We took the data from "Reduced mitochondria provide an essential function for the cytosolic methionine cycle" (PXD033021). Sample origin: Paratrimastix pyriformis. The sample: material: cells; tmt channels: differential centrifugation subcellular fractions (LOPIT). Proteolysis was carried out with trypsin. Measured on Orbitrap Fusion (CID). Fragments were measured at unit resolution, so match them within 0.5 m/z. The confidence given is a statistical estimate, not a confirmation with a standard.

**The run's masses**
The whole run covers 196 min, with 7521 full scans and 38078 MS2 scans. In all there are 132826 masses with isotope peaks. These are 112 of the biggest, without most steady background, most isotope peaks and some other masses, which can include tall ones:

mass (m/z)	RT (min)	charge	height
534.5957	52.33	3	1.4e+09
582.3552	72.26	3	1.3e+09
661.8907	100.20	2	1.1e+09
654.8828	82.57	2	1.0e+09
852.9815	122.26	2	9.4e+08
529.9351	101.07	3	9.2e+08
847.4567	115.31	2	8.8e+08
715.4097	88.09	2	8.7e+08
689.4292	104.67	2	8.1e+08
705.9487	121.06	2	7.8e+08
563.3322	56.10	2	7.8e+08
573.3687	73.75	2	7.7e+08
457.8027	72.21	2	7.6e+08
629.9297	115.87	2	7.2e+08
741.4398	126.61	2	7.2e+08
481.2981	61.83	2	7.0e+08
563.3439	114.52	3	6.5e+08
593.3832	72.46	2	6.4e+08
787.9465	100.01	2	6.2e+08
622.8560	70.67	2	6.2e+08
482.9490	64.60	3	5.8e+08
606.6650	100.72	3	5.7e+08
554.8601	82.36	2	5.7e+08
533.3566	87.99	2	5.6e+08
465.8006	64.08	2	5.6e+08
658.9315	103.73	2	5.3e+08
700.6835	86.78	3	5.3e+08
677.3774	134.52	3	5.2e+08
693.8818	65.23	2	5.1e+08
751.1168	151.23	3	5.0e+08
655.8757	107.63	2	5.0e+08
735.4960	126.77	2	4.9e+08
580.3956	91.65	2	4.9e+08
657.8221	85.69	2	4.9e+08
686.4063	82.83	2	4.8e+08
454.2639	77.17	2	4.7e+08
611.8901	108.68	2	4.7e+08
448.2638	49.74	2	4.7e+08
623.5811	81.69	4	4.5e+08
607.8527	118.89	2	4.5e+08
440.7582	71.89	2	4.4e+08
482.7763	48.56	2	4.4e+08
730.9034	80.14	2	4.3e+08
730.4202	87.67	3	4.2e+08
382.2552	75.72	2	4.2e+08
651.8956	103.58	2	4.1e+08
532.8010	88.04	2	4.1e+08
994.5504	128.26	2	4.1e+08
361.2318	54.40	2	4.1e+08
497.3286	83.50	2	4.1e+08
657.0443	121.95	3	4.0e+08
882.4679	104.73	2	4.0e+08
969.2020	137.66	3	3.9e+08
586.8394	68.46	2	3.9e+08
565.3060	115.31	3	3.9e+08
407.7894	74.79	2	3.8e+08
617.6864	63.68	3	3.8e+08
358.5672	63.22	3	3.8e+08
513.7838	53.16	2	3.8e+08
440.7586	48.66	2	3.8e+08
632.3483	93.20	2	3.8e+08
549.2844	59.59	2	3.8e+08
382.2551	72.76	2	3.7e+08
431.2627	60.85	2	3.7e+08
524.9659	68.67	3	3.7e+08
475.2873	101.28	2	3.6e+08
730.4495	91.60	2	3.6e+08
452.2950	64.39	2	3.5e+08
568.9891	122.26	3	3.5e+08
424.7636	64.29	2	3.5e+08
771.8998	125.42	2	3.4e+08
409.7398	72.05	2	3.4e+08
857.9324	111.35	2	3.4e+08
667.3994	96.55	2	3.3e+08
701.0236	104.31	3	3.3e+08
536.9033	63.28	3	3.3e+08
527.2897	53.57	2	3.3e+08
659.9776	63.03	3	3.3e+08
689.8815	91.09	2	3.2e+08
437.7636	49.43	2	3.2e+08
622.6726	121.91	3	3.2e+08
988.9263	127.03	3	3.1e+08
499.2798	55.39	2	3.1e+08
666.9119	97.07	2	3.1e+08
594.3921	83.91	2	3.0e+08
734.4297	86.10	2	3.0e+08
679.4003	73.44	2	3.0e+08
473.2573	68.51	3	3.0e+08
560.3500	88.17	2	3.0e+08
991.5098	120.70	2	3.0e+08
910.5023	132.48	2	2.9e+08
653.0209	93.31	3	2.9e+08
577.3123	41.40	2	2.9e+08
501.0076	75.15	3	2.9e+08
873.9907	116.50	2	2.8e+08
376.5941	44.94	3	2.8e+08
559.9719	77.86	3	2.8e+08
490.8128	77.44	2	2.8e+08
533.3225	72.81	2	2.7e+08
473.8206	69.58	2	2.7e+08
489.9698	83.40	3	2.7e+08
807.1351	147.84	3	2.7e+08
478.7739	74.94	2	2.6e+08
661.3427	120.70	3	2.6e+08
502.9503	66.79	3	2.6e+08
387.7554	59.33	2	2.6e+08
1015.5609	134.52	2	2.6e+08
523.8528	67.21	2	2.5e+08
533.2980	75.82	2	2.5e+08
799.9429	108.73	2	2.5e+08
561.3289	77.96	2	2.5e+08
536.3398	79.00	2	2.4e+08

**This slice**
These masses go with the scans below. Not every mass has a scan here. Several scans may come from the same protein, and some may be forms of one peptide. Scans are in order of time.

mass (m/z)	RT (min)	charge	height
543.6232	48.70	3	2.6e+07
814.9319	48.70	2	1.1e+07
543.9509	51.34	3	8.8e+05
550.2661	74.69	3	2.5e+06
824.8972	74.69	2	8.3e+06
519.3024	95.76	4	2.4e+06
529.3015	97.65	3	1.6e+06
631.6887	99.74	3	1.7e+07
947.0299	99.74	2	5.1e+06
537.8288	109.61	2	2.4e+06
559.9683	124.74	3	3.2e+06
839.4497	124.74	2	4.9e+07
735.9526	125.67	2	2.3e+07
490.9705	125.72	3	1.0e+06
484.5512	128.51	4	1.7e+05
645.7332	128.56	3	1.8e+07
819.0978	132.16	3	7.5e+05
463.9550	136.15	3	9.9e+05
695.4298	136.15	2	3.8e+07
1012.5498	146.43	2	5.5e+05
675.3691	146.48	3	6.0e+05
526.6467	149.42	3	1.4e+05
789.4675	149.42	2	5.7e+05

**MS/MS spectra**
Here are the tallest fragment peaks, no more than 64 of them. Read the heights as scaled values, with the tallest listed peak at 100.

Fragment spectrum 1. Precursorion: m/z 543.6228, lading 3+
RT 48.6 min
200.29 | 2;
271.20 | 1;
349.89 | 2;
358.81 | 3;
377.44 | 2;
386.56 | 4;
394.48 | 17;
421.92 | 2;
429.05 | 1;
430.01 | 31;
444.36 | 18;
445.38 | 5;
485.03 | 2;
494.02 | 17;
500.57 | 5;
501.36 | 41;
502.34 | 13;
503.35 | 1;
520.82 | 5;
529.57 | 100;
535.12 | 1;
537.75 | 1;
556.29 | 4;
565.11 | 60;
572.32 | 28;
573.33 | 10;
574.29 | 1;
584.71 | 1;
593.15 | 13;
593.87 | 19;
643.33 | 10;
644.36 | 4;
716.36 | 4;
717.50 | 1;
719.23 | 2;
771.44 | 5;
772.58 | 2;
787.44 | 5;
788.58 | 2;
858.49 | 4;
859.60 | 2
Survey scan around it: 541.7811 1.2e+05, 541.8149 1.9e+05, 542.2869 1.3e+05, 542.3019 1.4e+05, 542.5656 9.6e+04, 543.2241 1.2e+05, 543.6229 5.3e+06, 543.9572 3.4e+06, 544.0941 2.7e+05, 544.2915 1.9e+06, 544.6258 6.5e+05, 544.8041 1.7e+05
Peptide: (+229.16)-QAASEAAQAAGPTAR, probability 0.99
Assignments:
394.48,b6++
430.01,b7++
444.36,y4
445.38,y4 isotope
494.02,b8++
501.36,y5
502.34,y5 isotope
529.57,b9++
565.11,b10++ or y12++
572.32,y6
573.33,y6 isotope
593.15,b11++
643.33,y7
644.36,y7 isotope
716.36,b5
717.50,b5 isotope
771.44,y8
772.58,y8 isotope
787.44,b6
788.58,b6 isotope
858.49,b7
859.60,b7 isotope

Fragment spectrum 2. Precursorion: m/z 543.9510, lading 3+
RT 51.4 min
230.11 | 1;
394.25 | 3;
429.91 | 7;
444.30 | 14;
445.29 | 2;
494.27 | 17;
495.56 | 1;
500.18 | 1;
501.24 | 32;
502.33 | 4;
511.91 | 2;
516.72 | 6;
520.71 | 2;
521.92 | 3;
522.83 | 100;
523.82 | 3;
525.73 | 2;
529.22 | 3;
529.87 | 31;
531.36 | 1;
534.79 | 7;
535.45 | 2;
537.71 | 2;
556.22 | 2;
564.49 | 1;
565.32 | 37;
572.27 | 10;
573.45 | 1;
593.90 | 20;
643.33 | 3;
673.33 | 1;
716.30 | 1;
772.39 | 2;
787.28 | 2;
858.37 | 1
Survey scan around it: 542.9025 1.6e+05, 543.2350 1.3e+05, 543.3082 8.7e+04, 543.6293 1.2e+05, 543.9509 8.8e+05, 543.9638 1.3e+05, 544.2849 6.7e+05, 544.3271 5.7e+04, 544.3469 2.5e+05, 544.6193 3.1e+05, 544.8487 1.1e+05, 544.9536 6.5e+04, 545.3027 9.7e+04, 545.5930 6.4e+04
Compared with scan 1, this peptide measures about 0.98 Da heavier. Recurring here: scan 1's b6++, b7++, b8++, b9++, y4, y5, y6 and y7.
Peptide: (+229.16)-QAASEAAQ(+0.98)AAGPTAR, probability 0.80
Assignments:
394.25,b6++
429.91,b7++
444.30,y4
445.29,y4 isotope
494.27,b8++
501.24,y5
502.33,y5 isotope
520.71,b9-H2O++
529.87,b9++
565.32,b10++
572.27,y6
573.45,y6 isotope
593.90,b11++
643.33,y7
772.39,y8

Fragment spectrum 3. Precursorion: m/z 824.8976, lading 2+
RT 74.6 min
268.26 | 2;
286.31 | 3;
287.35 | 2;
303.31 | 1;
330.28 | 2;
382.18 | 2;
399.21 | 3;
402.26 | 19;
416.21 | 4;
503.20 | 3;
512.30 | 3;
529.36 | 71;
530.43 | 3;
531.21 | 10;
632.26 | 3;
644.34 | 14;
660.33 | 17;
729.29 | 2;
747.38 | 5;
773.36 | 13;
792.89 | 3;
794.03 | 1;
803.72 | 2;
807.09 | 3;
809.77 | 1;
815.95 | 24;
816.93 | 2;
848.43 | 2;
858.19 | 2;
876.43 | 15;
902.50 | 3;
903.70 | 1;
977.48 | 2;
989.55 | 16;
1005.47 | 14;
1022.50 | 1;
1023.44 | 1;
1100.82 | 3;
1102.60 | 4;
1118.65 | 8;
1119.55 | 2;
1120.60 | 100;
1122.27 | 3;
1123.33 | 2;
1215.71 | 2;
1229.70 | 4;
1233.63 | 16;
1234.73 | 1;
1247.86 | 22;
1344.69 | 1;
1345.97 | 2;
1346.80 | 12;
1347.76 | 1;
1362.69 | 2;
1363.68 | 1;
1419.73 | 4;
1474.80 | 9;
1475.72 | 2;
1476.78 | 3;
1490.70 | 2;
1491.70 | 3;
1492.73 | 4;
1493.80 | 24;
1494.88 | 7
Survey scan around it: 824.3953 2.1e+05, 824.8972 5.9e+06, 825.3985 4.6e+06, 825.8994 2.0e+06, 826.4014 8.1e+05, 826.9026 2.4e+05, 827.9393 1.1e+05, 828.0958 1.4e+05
Peptide: (+229.16)-GDEESEEDILQR, probability 0.99
Assignments:
286.31,y2-NH3
399.21,y3-NH3
402.26,b2
416.21,y3
503.20,a3
512.30,y4-NH3
529.36,y4
530.43,y4 isotope
531.21,b3
632.26,a4
644.34,y5
660.33,b4
747.38,b5
773.36,y6
815.95,prec-H2O++
848.43,a6
876.43,b6
902.50,y7
903.70,y7 isotope
989.55,y8
1005.47,b7
1102.60,b8-H2O
1118.65,y9
1119.55,y9 isotope
1120.60,b8
1229.70,y10-H2O
1233.63,b9
1234.73,b9 isotope
1247.86,y10
1346.80,b10
1347.76,b10 isotope
1362.69,y11
1363.68,y11 isotope
1474.80,b11
1475.72,b11 isotope

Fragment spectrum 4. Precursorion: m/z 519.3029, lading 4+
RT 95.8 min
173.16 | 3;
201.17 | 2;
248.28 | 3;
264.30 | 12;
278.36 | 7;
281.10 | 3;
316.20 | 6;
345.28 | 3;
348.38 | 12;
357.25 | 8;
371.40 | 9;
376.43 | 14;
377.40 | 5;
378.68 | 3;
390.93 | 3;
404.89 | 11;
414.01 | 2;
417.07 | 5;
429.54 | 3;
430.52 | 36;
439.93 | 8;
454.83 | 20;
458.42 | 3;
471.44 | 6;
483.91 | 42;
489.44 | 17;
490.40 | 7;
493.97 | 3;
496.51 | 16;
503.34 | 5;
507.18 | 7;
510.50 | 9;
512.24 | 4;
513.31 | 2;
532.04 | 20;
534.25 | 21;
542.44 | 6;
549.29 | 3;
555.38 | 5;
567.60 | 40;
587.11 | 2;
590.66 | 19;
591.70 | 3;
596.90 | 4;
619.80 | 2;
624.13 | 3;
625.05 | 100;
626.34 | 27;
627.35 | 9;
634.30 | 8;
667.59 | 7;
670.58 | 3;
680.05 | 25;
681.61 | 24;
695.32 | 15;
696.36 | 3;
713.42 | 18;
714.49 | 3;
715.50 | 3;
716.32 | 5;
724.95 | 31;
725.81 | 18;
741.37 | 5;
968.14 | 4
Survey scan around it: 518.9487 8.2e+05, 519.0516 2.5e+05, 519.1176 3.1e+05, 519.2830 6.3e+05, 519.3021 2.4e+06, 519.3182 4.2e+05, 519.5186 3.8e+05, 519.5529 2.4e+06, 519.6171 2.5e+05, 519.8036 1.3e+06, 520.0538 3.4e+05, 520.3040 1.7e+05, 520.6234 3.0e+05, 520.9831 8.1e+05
Peptide: (+229.16)-TVPVSLDAALHPHMK(+229.16), probability 0.99
Assignments:
264.30,b3++
357.25,b5++
371.40,y4++
376.43,y1
377.40,y1 isotope
430.52,b2
454.83,y10+++
471.44,b7++
483.91,y11+++
489.44,y2-H2O
496.51,y6++
532.04,y7++
542.44,b9++
567.60,y8++
625.05,y9++
626.34,b4 or y3-H2O
667.59,b11++
681.61,y10++
713.42,b5
714.49,b5 isotope
724.95,y11++
741.37,y4

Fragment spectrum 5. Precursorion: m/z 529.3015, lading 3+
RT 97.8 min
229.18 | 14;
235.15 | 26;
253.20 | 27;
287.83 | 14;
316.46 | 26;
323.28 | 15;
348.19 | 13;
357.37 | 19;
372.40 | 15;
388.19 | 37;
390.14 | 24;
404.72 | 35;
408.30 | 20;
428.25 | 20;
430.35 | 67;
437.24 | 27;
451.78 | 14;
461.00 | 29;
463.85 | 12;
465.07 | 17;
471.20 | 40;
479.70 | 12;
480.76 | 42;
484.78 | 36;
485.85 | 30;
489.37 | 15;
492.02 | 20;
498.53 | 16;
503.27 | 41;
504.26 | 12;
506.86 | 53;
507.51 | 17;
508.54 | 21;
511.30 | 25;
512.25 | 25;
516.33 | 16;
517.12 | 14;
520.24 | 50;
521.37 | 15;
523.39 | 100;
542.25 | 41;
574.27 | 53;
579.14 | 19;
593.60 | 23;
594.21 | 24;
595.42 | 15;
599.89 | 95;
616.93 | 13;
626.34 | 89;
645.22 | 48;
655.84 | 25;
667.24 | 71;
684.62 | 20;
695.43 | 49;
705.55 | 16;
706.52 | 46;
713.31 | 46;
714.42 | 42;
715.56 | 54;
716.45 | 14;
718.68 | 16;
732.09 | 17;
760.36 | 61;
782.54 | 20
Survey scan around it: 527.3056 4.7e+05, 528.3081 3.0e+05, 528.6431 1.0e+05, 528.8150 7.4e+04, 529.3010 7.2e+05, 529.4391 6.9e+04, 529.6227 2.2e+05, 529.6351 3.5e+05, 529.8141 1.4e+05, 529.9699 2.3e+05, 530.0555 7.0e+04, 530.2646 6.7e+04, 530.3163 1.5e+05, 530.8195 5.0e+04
Relative to scan 4, the neutral mass is about 488.30 Da lighter. Shared peaks include that scan's b2, b5, b7++, b9++ and b11++. Shifted by that mass, divided by the ion's charge: scan 4's y4 to 253.20 (y2 here), y7++ to 287.83 (y5++ here), y8++ to 323.28 (y6++ here), y10++ to 437.24 (y8++ here), y11++ to 480.76 (y9++ here).
Peptide: (+229.16)-TVPVSLDAALHPH, probability 0.99
Assignments:
235.15,y2-H2O
253.20,y2
287.83,y5++
323.28,y6++
390.14,y3
430.35,b2
437.24,y8++
471.20,b7++
480.76,y9++
503.27,y4
504.26,y4 isotope
506.86,b8++
523.39,prec-H2O+++
542.25,b9++
574.27,y5
626.34,b4
645.22,y6
667.24,b11++
713.31,b5
760.36,y7

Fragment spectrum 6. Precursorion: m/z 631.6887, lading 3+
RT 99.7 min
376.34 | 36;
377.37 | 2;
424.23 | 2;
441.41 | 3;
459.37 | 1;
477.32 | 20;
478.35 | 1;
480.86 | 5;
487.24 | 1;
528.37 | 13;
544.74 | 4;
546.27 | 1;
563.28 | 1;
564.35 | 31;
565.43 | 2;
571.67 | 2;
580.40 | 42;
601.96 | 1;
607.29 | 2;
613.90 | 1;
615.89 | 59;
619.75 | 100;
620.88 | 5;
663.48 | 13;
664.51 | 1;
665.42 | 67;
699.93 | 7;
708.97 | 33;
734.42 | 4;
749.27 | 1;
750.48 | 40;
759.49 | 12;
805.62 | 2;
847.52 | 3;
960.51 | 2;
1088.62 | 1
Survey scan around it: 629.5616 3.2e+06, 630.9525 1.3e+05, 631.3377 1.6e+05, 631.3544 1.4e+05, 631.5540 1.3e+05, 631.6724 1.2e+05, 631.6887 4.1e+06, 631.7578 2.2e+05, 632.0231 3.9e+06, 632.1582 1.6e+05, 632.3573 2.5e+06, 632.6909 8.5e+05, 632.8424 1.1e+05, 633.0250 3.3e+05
Peptide: (+229.16)-QMTQELQAAVSTK(+229.16), probability 0.99
Assignments:
376.34,y1
377.37,y1 isotope
477.32,y2
478.35,y2 isotope
480.86,b6++
544.74,b7++
564.35,y3
565.43,y3 isotope
580.40,b8++
615.89,b9++
663.48,y4
664.51,y4 isotope
665.42,b10++
699.93,b11-H2O++
708.97,b11++
734.42,y5
750.48,b12-H2O++
759.49,b12++ or y12-H2O++
805.62,y6
847.52,b5
960.51,b6
1088.62,b7

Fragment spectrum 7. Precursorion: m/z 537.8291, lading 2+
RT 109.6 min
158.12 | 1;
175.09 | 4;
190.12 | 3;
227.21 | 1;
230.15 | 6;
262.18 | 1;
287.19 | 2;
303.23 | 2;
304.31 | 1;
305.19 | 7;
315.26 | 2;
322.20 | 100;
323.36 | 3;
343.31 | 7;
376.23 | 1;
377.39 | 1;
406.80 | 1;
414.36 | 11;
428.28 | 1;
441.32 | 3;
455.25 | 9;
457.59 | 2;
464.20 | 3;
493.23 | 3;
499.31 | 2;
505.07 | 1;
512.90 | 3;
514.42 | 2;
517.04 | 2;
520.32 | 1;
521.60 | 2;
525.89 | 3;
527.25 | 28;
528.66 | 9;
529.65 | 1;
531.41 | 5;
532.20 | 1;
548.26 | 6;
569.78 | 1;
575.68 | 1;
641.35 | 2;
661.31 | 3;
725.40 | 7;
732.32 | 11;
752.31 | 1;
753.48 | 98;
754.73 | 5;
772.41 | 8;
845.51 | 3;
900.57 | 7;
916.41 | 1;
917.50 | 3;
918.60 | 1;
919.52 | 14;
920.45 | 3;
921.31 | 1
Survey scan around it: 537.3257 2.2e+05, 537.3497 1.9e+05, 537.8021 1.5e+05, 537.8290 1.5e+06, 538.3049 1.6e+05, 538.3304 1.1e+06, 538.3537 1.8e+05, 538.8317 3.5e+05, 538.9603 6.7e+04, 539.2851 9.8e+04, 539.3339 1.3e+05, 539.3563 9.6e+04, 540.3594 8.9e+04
Peptide: (+229.16)-LALPEFR, probability 0.98
Assignments:
175.09,y1
305.19,y2-NH3
315.26,a1
322.20,y2
343.31,b1
414.36,b2
499.31,a3
527.25,b3
528.66,prec-H2O++
548.26,y4
661.31,y5
732.32,y6
753.48,b5
900.57,b6

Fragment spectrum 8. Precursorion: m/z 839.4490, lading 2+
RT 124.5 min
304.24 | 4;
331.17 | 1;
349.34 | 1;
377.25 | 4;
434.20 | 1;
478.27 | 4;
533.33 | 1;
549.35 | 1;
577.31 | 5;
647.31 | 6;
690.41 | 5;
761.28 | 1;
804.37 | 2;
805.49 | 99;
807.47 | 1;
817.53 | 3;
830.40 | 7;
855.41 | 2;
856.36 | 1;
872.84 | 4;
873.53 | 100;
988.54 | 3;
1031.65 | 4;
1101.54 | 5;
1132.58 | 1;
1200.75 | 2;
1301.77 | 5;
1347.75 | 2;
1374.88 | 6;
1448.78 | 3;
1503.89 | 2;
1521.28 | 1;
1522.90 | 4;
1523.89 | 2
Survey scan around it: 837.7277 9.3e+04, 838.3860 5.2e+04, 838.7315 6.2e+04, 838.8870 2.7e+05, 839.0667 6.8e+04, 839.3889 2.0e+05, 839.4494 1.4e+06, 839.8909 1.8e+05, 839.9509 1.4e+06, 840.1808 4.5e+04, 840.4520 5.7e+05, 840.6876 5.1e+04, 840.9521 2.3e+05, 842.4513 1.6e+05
Peptide: (+229.16)-FTVLDPETLEER, probability 0.99
Assignments:
304.24,y2
349.34,a1
377.25,b1
478.27,b2
577.31,b3
647.31,y5
690.41,b4
805.49,b5
830.40,prec-H2O++
873.53,y7
988.54,y8
1031.65,b7
1101.54,y9
1132.58,b8
1200.75,y10
1301.77,y11
1374.88,b10
1503.89,b11

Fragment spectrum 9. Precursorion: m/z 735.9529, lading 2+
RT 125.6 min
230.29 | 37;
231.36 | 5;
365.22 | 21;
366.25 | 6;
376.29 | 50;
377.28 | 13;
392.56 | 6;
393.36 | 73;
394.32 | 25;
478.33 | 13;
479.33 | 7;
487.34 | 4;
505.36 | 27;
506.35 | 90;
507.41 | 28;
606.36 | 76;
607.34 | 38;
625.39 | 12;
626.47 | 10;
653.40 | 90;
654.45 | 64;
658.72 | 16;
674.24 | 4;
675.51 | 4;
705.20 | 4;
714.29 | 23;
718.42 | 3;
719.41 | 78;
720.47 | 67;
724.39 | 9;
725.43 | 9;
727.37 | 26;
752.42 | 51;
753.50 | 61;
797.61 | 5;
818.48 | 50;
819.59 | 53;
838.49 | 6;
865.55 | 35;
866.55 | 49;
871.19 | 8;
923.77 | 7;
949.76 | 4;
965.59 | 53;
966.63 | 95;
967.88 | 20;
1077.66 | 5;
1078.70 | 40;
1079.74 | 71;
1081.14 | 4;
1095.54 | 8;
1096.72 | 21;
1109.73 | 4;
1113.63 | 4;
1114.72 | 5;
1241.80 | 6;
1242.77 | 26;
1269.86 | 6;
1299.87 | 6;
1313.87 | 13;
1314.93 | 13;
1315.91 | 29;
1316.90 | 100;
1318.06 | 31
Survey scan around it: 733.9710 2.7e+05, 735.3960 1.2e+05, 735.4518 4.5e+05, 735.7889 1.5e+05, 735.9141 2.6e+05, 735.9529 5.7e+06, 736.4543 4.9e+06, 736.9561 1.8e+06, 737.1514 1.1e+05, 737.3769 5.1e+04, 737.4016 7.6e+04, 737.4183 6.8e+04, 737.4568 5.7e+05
Peptide: (+229.16)-YLFVITEK(+229.16), probability 0.99
Assignments:
365.22,a1
376.29,y1
377.28,y1 isotope
393.36,b1
394.32,b1 isotope
478.33,a2
487.34,y2-H2O
505.36,y2
506.35,b2
507.41,b2 isotope
606.36,y3
607.34,y3 isotope
625.39,a3
653.40,b3
719.41,y4
752.42,b4
818.48,y5
865.55,b5
965.59,y6
966.63,b6
1077.66,b7-H2O
1078.70,y7
1095.54,b7

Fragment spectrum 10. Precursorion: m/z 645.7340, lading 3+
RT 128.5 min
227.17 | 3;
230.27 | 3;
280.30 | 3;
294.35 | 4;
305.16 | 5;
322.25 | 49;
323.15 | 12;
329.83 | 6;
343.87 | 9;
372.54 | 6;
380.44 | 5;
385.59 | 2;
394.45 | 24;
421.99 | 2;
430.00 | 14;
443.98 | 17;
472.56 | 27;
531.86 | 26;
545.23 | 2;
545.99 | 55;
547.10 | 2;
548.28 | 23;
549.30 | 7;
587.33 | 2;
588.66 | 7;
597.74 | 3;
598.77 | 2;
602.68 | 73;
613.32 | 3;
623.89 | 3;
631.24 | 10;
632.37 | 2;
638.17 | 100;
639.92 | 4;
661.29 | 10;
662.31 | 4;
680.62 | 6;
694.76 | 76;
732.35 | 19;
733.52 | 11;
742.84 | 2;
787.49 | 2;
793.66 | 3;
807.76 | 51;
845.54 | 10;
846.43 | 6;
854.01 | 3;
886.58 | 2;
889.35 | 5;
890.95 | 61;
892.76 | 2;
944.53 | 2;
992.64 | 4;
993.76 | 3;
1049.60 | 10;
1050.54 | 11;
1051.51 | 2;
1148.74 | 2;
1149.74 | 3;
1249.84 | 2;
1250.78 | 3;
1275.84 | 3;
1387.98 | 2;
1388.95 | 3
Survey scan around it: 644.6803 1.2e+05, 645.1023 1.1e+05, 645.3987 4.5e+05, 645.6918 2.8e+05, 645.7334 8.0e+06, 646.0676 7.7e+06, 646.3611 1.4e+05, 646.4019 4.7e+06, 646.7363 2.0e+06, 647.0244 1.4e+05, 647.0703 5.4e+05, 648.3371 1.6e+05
Against scan 7, this peptide measures about 860.54 Da heavier. Shared peaks include scan 7's y2, y4, y5 and y6. Shifted by that mass: that scan's b3 to 1387.98 (b9 here).
Peptide: (+229.16)-K(+229.16)VTVGFLALPEFR, probability 0.99
Assignments:
294.35,b1++
305.16,y2-NH3
322.25,y2
343.87,b2++
394.45,b3++
443.98,b4++
472.56,b5++
545.99,b6++
548.28,y4
549.30,y4 isotope
587.33,b1
602.68,b7++
638.17,b8++
661.29,y5
662.31,y5 isotope
694.76,b9++
732.35,y6
733.52,y6 isotope
787.49,b3
807.76,b11++
845.54,y7
846.43,y7 isotope
886.58,b4
992.64,y8
1049.60,y9
1148.74,y10
1249.84,y11
1387.98,b9

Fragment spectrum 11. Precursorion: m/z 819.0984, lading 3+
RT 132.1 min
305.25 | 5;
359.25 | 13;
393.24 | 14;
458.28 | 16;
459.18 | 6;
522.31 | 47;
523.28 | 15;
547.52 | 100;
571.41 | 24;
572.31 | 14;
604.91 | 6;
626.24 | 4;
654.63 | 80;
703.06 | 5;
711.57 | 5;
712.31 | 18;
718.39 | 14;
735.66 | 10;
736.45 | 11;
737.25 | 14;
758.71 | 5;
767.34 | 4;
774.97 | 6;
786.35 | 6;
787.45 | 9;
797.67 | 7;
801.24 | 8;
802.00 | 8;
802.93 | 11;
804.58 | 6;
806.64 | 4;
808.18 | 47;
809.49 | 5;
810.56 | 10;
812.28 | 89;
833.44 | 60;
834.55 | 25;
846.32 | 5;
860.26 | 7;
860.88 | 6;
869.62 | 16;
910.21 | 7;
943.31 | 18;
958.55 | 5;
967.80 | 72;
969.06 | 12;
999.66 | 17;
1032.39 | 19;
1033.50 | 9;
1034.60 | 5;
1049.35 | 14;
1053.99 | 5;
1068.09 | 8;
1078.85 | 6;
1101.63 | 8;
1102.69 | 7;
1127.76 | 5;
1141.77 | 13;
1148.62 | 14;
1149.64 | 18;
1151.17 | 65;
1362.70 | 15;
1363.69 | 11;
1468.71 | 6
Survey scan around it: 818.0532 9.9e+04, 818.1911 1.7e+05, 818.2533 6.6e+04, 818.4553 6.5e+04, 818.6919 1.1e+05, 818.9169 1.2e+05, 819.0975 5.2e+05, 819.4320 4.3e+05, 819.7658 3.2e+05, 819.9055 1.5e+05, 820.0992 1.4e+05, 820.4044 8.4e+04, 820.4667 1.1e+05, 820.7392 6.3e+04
Peptide: (+229.16)-EVLFN(+0.98)AEDVDK(+229.16)VDEAFR, probability 0.99
Assignments:
305.25,y2-NH3
359.25,b1
393.24,y3
458.28,b2
459.18,b2 isotope
522.31,y4
523.28,y4 isotope
547.52,y7++
571.41,b3
604.91,y8++
654.63,y9++
703.06,y10-H2O++
712.31,y10++
718.39,b4 or y6-H2O
736.45,y6
802.93,y12-H2O++
812.28,y12++
833.44,b5
834.55,b5 isotope
869.62,y13++
910.21,b12++
943.31,y14++
958.55,b13-H2O++
967.80,b13++
999.66,y15++
1032.39,b14++
1049.35,y16++
1148.62,b8
1362.70,b10
1363.69,b10 isotope

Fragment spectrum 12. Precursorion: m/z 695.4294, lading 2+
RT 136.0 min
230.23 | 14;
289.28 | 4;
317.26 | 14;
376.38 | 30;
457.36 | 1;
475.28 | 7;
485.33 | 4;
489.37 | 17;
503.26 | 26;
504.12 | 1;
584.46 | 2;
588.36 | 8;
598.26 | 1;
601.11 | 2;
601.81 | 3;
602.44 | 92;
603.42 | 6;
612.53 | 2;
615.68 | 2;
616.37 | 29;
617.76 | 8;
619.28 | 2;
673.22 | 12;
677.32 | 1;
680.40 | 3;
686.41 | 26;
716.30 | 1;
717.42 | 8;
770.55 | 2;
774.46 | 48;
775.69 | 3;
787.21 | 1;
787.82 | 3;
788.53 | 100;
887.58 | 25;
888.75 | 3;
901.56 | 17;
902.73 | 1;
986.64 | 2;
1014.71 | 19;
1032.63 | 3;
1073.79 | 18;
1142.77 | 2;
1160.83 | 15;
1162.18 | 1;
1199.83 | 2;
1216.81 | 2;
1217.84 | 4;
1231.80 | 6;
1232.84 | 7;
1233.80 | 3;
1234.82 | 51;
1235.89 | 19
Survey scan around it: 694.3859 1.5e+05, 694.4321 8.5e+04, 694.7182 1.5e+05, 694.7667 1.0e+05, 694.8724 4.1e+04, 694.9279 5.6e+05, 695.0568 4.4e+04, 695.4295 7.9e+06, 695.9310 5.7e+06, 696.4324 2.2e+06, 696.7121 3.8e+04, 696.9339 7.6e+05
Peptide: (+229.16)-SWLGDLLK(+229.16), probability 0.99
Assignments:
289.28,a1
317.26,b1
376.38,y1
475.28,a2
485.33,b2-H2O
489.37,y2
503.26,b2
504.12,b2 isotope
588.36,a3
602.44,y3
603.42,y3 isotope
616.37,b3
673.22,b4
686.41,prec-H2O++
717.42,y4
770.55,b5-H2O
774.46,y5
788.53,b5
887.58,y6
888.75,y6 isotope
901.56,b6
902.73,b6 isotope
1014.71,b7
1073.79,y7

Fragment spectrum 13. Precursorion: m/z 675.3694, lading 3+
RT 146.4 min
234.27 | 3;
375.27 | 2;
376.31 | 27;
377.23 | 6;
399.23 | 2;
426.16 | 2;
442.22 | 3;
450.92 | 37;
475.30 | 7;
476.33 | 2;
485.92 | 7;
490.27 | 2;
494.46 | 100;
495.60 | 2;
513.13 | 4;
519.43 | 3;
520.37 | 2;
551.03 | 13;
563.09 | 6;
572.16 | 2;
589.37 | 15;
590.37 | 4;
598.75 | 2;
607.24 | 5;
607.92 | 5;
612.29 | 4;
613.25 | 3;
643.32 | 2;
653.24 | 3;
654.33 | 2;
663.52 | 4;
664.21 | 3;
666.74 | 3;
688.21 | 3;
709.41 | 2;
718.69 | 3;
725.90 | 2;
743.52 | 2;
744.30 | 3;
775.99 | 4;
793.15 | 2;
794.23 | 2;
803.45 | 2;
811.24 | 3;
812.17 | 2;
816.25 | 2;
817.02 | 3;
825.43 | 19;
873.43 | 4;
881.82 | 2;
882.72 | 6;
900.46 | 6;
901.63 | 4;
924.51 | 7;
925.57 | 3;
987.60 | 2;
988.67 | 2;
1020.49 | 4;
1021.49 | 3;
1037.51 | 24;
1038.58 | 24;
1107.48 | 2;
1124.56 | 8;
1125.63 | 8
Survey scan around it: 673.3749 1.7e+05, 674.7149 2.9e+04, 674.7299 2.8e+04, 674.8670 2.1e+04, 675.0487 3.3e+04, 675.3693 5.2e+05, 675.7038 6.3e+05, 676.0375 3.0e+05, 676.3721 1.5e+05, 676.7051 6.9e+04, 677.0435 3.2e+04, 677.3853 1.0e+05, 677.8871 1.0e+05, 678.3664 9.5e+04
Peptide: NFLDYSALLSPDVNVK(+229.16), probability 0.99
Assignments:
375.27,b3
376.31,y1
377.23,y1 isotope
450.92,y6++
475.30,y2
476.33,y2 isotope
494.46,y7++
519.43,b9++
551.03,y8++
589.37,y3
590.37,y3 isotope
653.24,b5
803.45,y5
900.46,y6
901.63,y6 isotope
924.51,b8
925.57,b8 isotope
987.60,y7
988.67,y7 isotope
1020.49,b9-NH3
1037.51,b9
1107.48,b10-NH3
1124.56,b10

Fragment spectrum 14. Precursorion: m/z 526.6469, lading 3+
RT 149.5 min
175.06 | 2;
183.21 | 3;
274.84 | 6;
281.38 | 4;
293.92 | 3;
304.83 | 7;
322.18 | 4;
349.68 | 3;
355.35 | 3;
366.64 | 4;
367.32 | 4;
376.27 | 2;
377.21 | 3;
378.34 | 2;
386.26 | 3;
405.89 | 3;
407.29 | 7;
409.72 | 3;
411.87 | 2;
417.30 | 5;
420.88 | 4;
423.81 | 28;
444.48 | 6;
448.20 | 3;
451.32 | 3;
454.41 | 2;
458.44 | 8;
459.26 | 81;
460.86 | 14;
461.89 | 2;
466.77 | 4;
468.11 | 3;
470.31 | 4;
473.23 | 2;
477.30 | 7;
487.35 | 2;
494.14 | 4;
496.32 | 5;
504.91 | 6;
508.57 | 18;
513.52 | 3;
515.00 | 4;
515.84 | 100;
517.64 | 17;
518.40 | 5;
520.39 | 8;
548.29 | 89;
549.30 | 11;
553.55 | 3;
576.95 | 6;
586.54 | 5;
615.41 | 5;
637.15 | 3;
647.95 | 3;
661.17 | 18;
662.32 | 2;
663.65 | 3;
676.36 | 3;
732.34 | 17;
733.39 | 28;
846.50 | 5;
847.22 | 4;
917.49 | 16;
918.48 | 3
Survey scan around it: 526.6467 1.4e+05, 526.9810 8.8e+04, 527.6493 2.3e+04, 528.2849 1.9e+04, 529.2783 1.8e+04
Relative to scan 10, this peptide measures about 357.26 Da lighter. The peaks in common include scan 10's y2, y4, y5 and y6. Shifted by that mass, divided by the ion's charge: that scan's b8++ to 459.26 (b7++ here), b9++ to 515.84 (b8++ here).
Peptide: (+229.16)-VTVGFLALPEFR, probability 0.99
Assignments:
175.06,y1
322.18,y2
366.64,y6++
459.26,b7++
515.84,b8++
548.29,y4
549.30,y4 isotope
661.17,y5
662.32,y5 isotope
732.34,y6
733.39,b5
846.50,b6
917.49,b7
918.48,b7 isotope

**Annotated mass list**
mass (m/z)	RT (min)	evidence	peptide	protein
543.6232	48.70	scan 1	(+229.16)-QAASEAAQAAGPTAR	ZZ-type domain-containing protein (A0ABQ8UJT9)
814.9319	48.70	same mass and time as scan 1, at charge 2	(+229.16)-QAASEAAQAAGPTAR	ZZ-type domain-containing protein (A0ABQ8UJT9)
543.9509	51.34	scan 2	(+229.16)-QAASEAAQ(+0.98)AAGPTAR (uncertain)	ZZ-type domain-containing protein (A0ABQ8UJT9), if the peptide is right
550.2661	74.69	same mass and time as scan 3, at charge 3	(+229.16)-GDEESEEDILQR	ZZ-type domain-containing protein (A0ABQ8UJT9)
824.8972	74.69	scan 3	(+229.16)-GDEESEEDILQR	ZZ-type domain-containing protein (A0ABQ8UJT9)
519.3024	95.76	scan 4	(+229.16)-TVPVSLDAALHPHMK(+229.16)	ZZ-type domain-containing protein (A0ABQ8UJT9)
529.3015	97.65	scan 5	(+229.16)-TVPVSLDAALHPH	ZZ-type domain-containing protein (A0ABQ8UJT9)
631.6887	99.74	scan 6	(+229.16)-QMTQELQAAVSTK(+229.16)	ZZ-type domain-containing protein (A0ABQ8UJT9)
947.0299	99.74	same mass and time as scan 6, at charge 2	(+229.16)-QMTQELQAAVSTK(+229.16)	ZZ-type domain-containing protein (A0ABQ8UJT9)
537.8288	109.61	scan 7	(+229.16)-LALPEFR	ZZ-type domain-containing protein (A0ABQ8UJT9)
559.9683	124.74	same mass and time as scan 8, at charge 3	(+229.16)-FTVLDPETLEER	ZZ-type domain-containing protein (A0ABQ8UJT9)
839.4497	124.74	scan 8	(+229.16)-FTVLDPETLEER	ZZ-type domain-containing protein (A0ABQ8UJT9)
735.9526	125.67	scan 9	(+229.16)-YLFVITEK(+229.16)	ZZ-type domain-containing protein (A0ABQ8UJT9)
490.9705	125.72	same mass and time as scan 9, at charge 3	(+229.16)-YLFVITEK(+229.16)	ZZ-type domain-containing protein (A0ABQ8UJT9)
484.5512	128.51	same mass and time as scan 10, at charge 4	(+229.16)-K(+229.16)VTVGFLALPEFR	ZZ-type domain-containing protein (A0ABQ8UJT9)
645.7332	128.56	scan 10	(+229.16)-K(+229.16)VTVGFLALPEFR	ZZ-type domain-containing protein (A0ABQ8UJT9)
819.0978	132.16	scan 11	(+229.16)-EVLFN(+0.98)AEDVDK(+229.16)VDEAFR	ZZ-type domain-containing protein (A0ABQ8UJT9)
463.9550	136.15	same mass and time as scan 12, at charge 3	(+229.16)-SWLGDLLK(+229.16)	ZZ-type domain-containing protein (A0ABQ8UJT9)
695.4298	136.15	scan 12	(+229.16)-SWLGDLLK(+229.16)	ZZ-type domain-containing protein (A0ABQ8UJT9)
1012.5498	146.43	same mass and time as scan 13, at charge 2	NFLDYSALLSPDVNVK(+229.16)	ZZ-type domain-containing protein (A0ABQ8UJT9)
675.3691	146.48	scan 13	NFLDYSALLSPDVNVK(+229.16)	ZZ-type domain-containing protein (A0ABQ8UJT9)
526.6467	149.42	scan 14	(+229.16)-VTVGFLALPEFR	ZZ-type domain-containing protein (A0ABQ8UJT9)
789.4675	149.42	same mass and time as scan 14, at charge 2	(+229.16)-VTVGFLALPEFR	ZZ-type domain-containing protein (A0ABQ8UJT9)

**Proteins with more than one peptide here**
- Scans 1, 3, 4, 5, 6, 7, 8, 9, 10, 11, 12, 13 and 14: 13 peptides of ZZ-type domain-containing protein (PAPYR_6904, A0ABQ8UJT9). These scans cover residues 42-53, 57-85, 190-197, 292-299, 490-518, 525-552 and 650-664 of its 727 residues. Scan 2 may belong here too.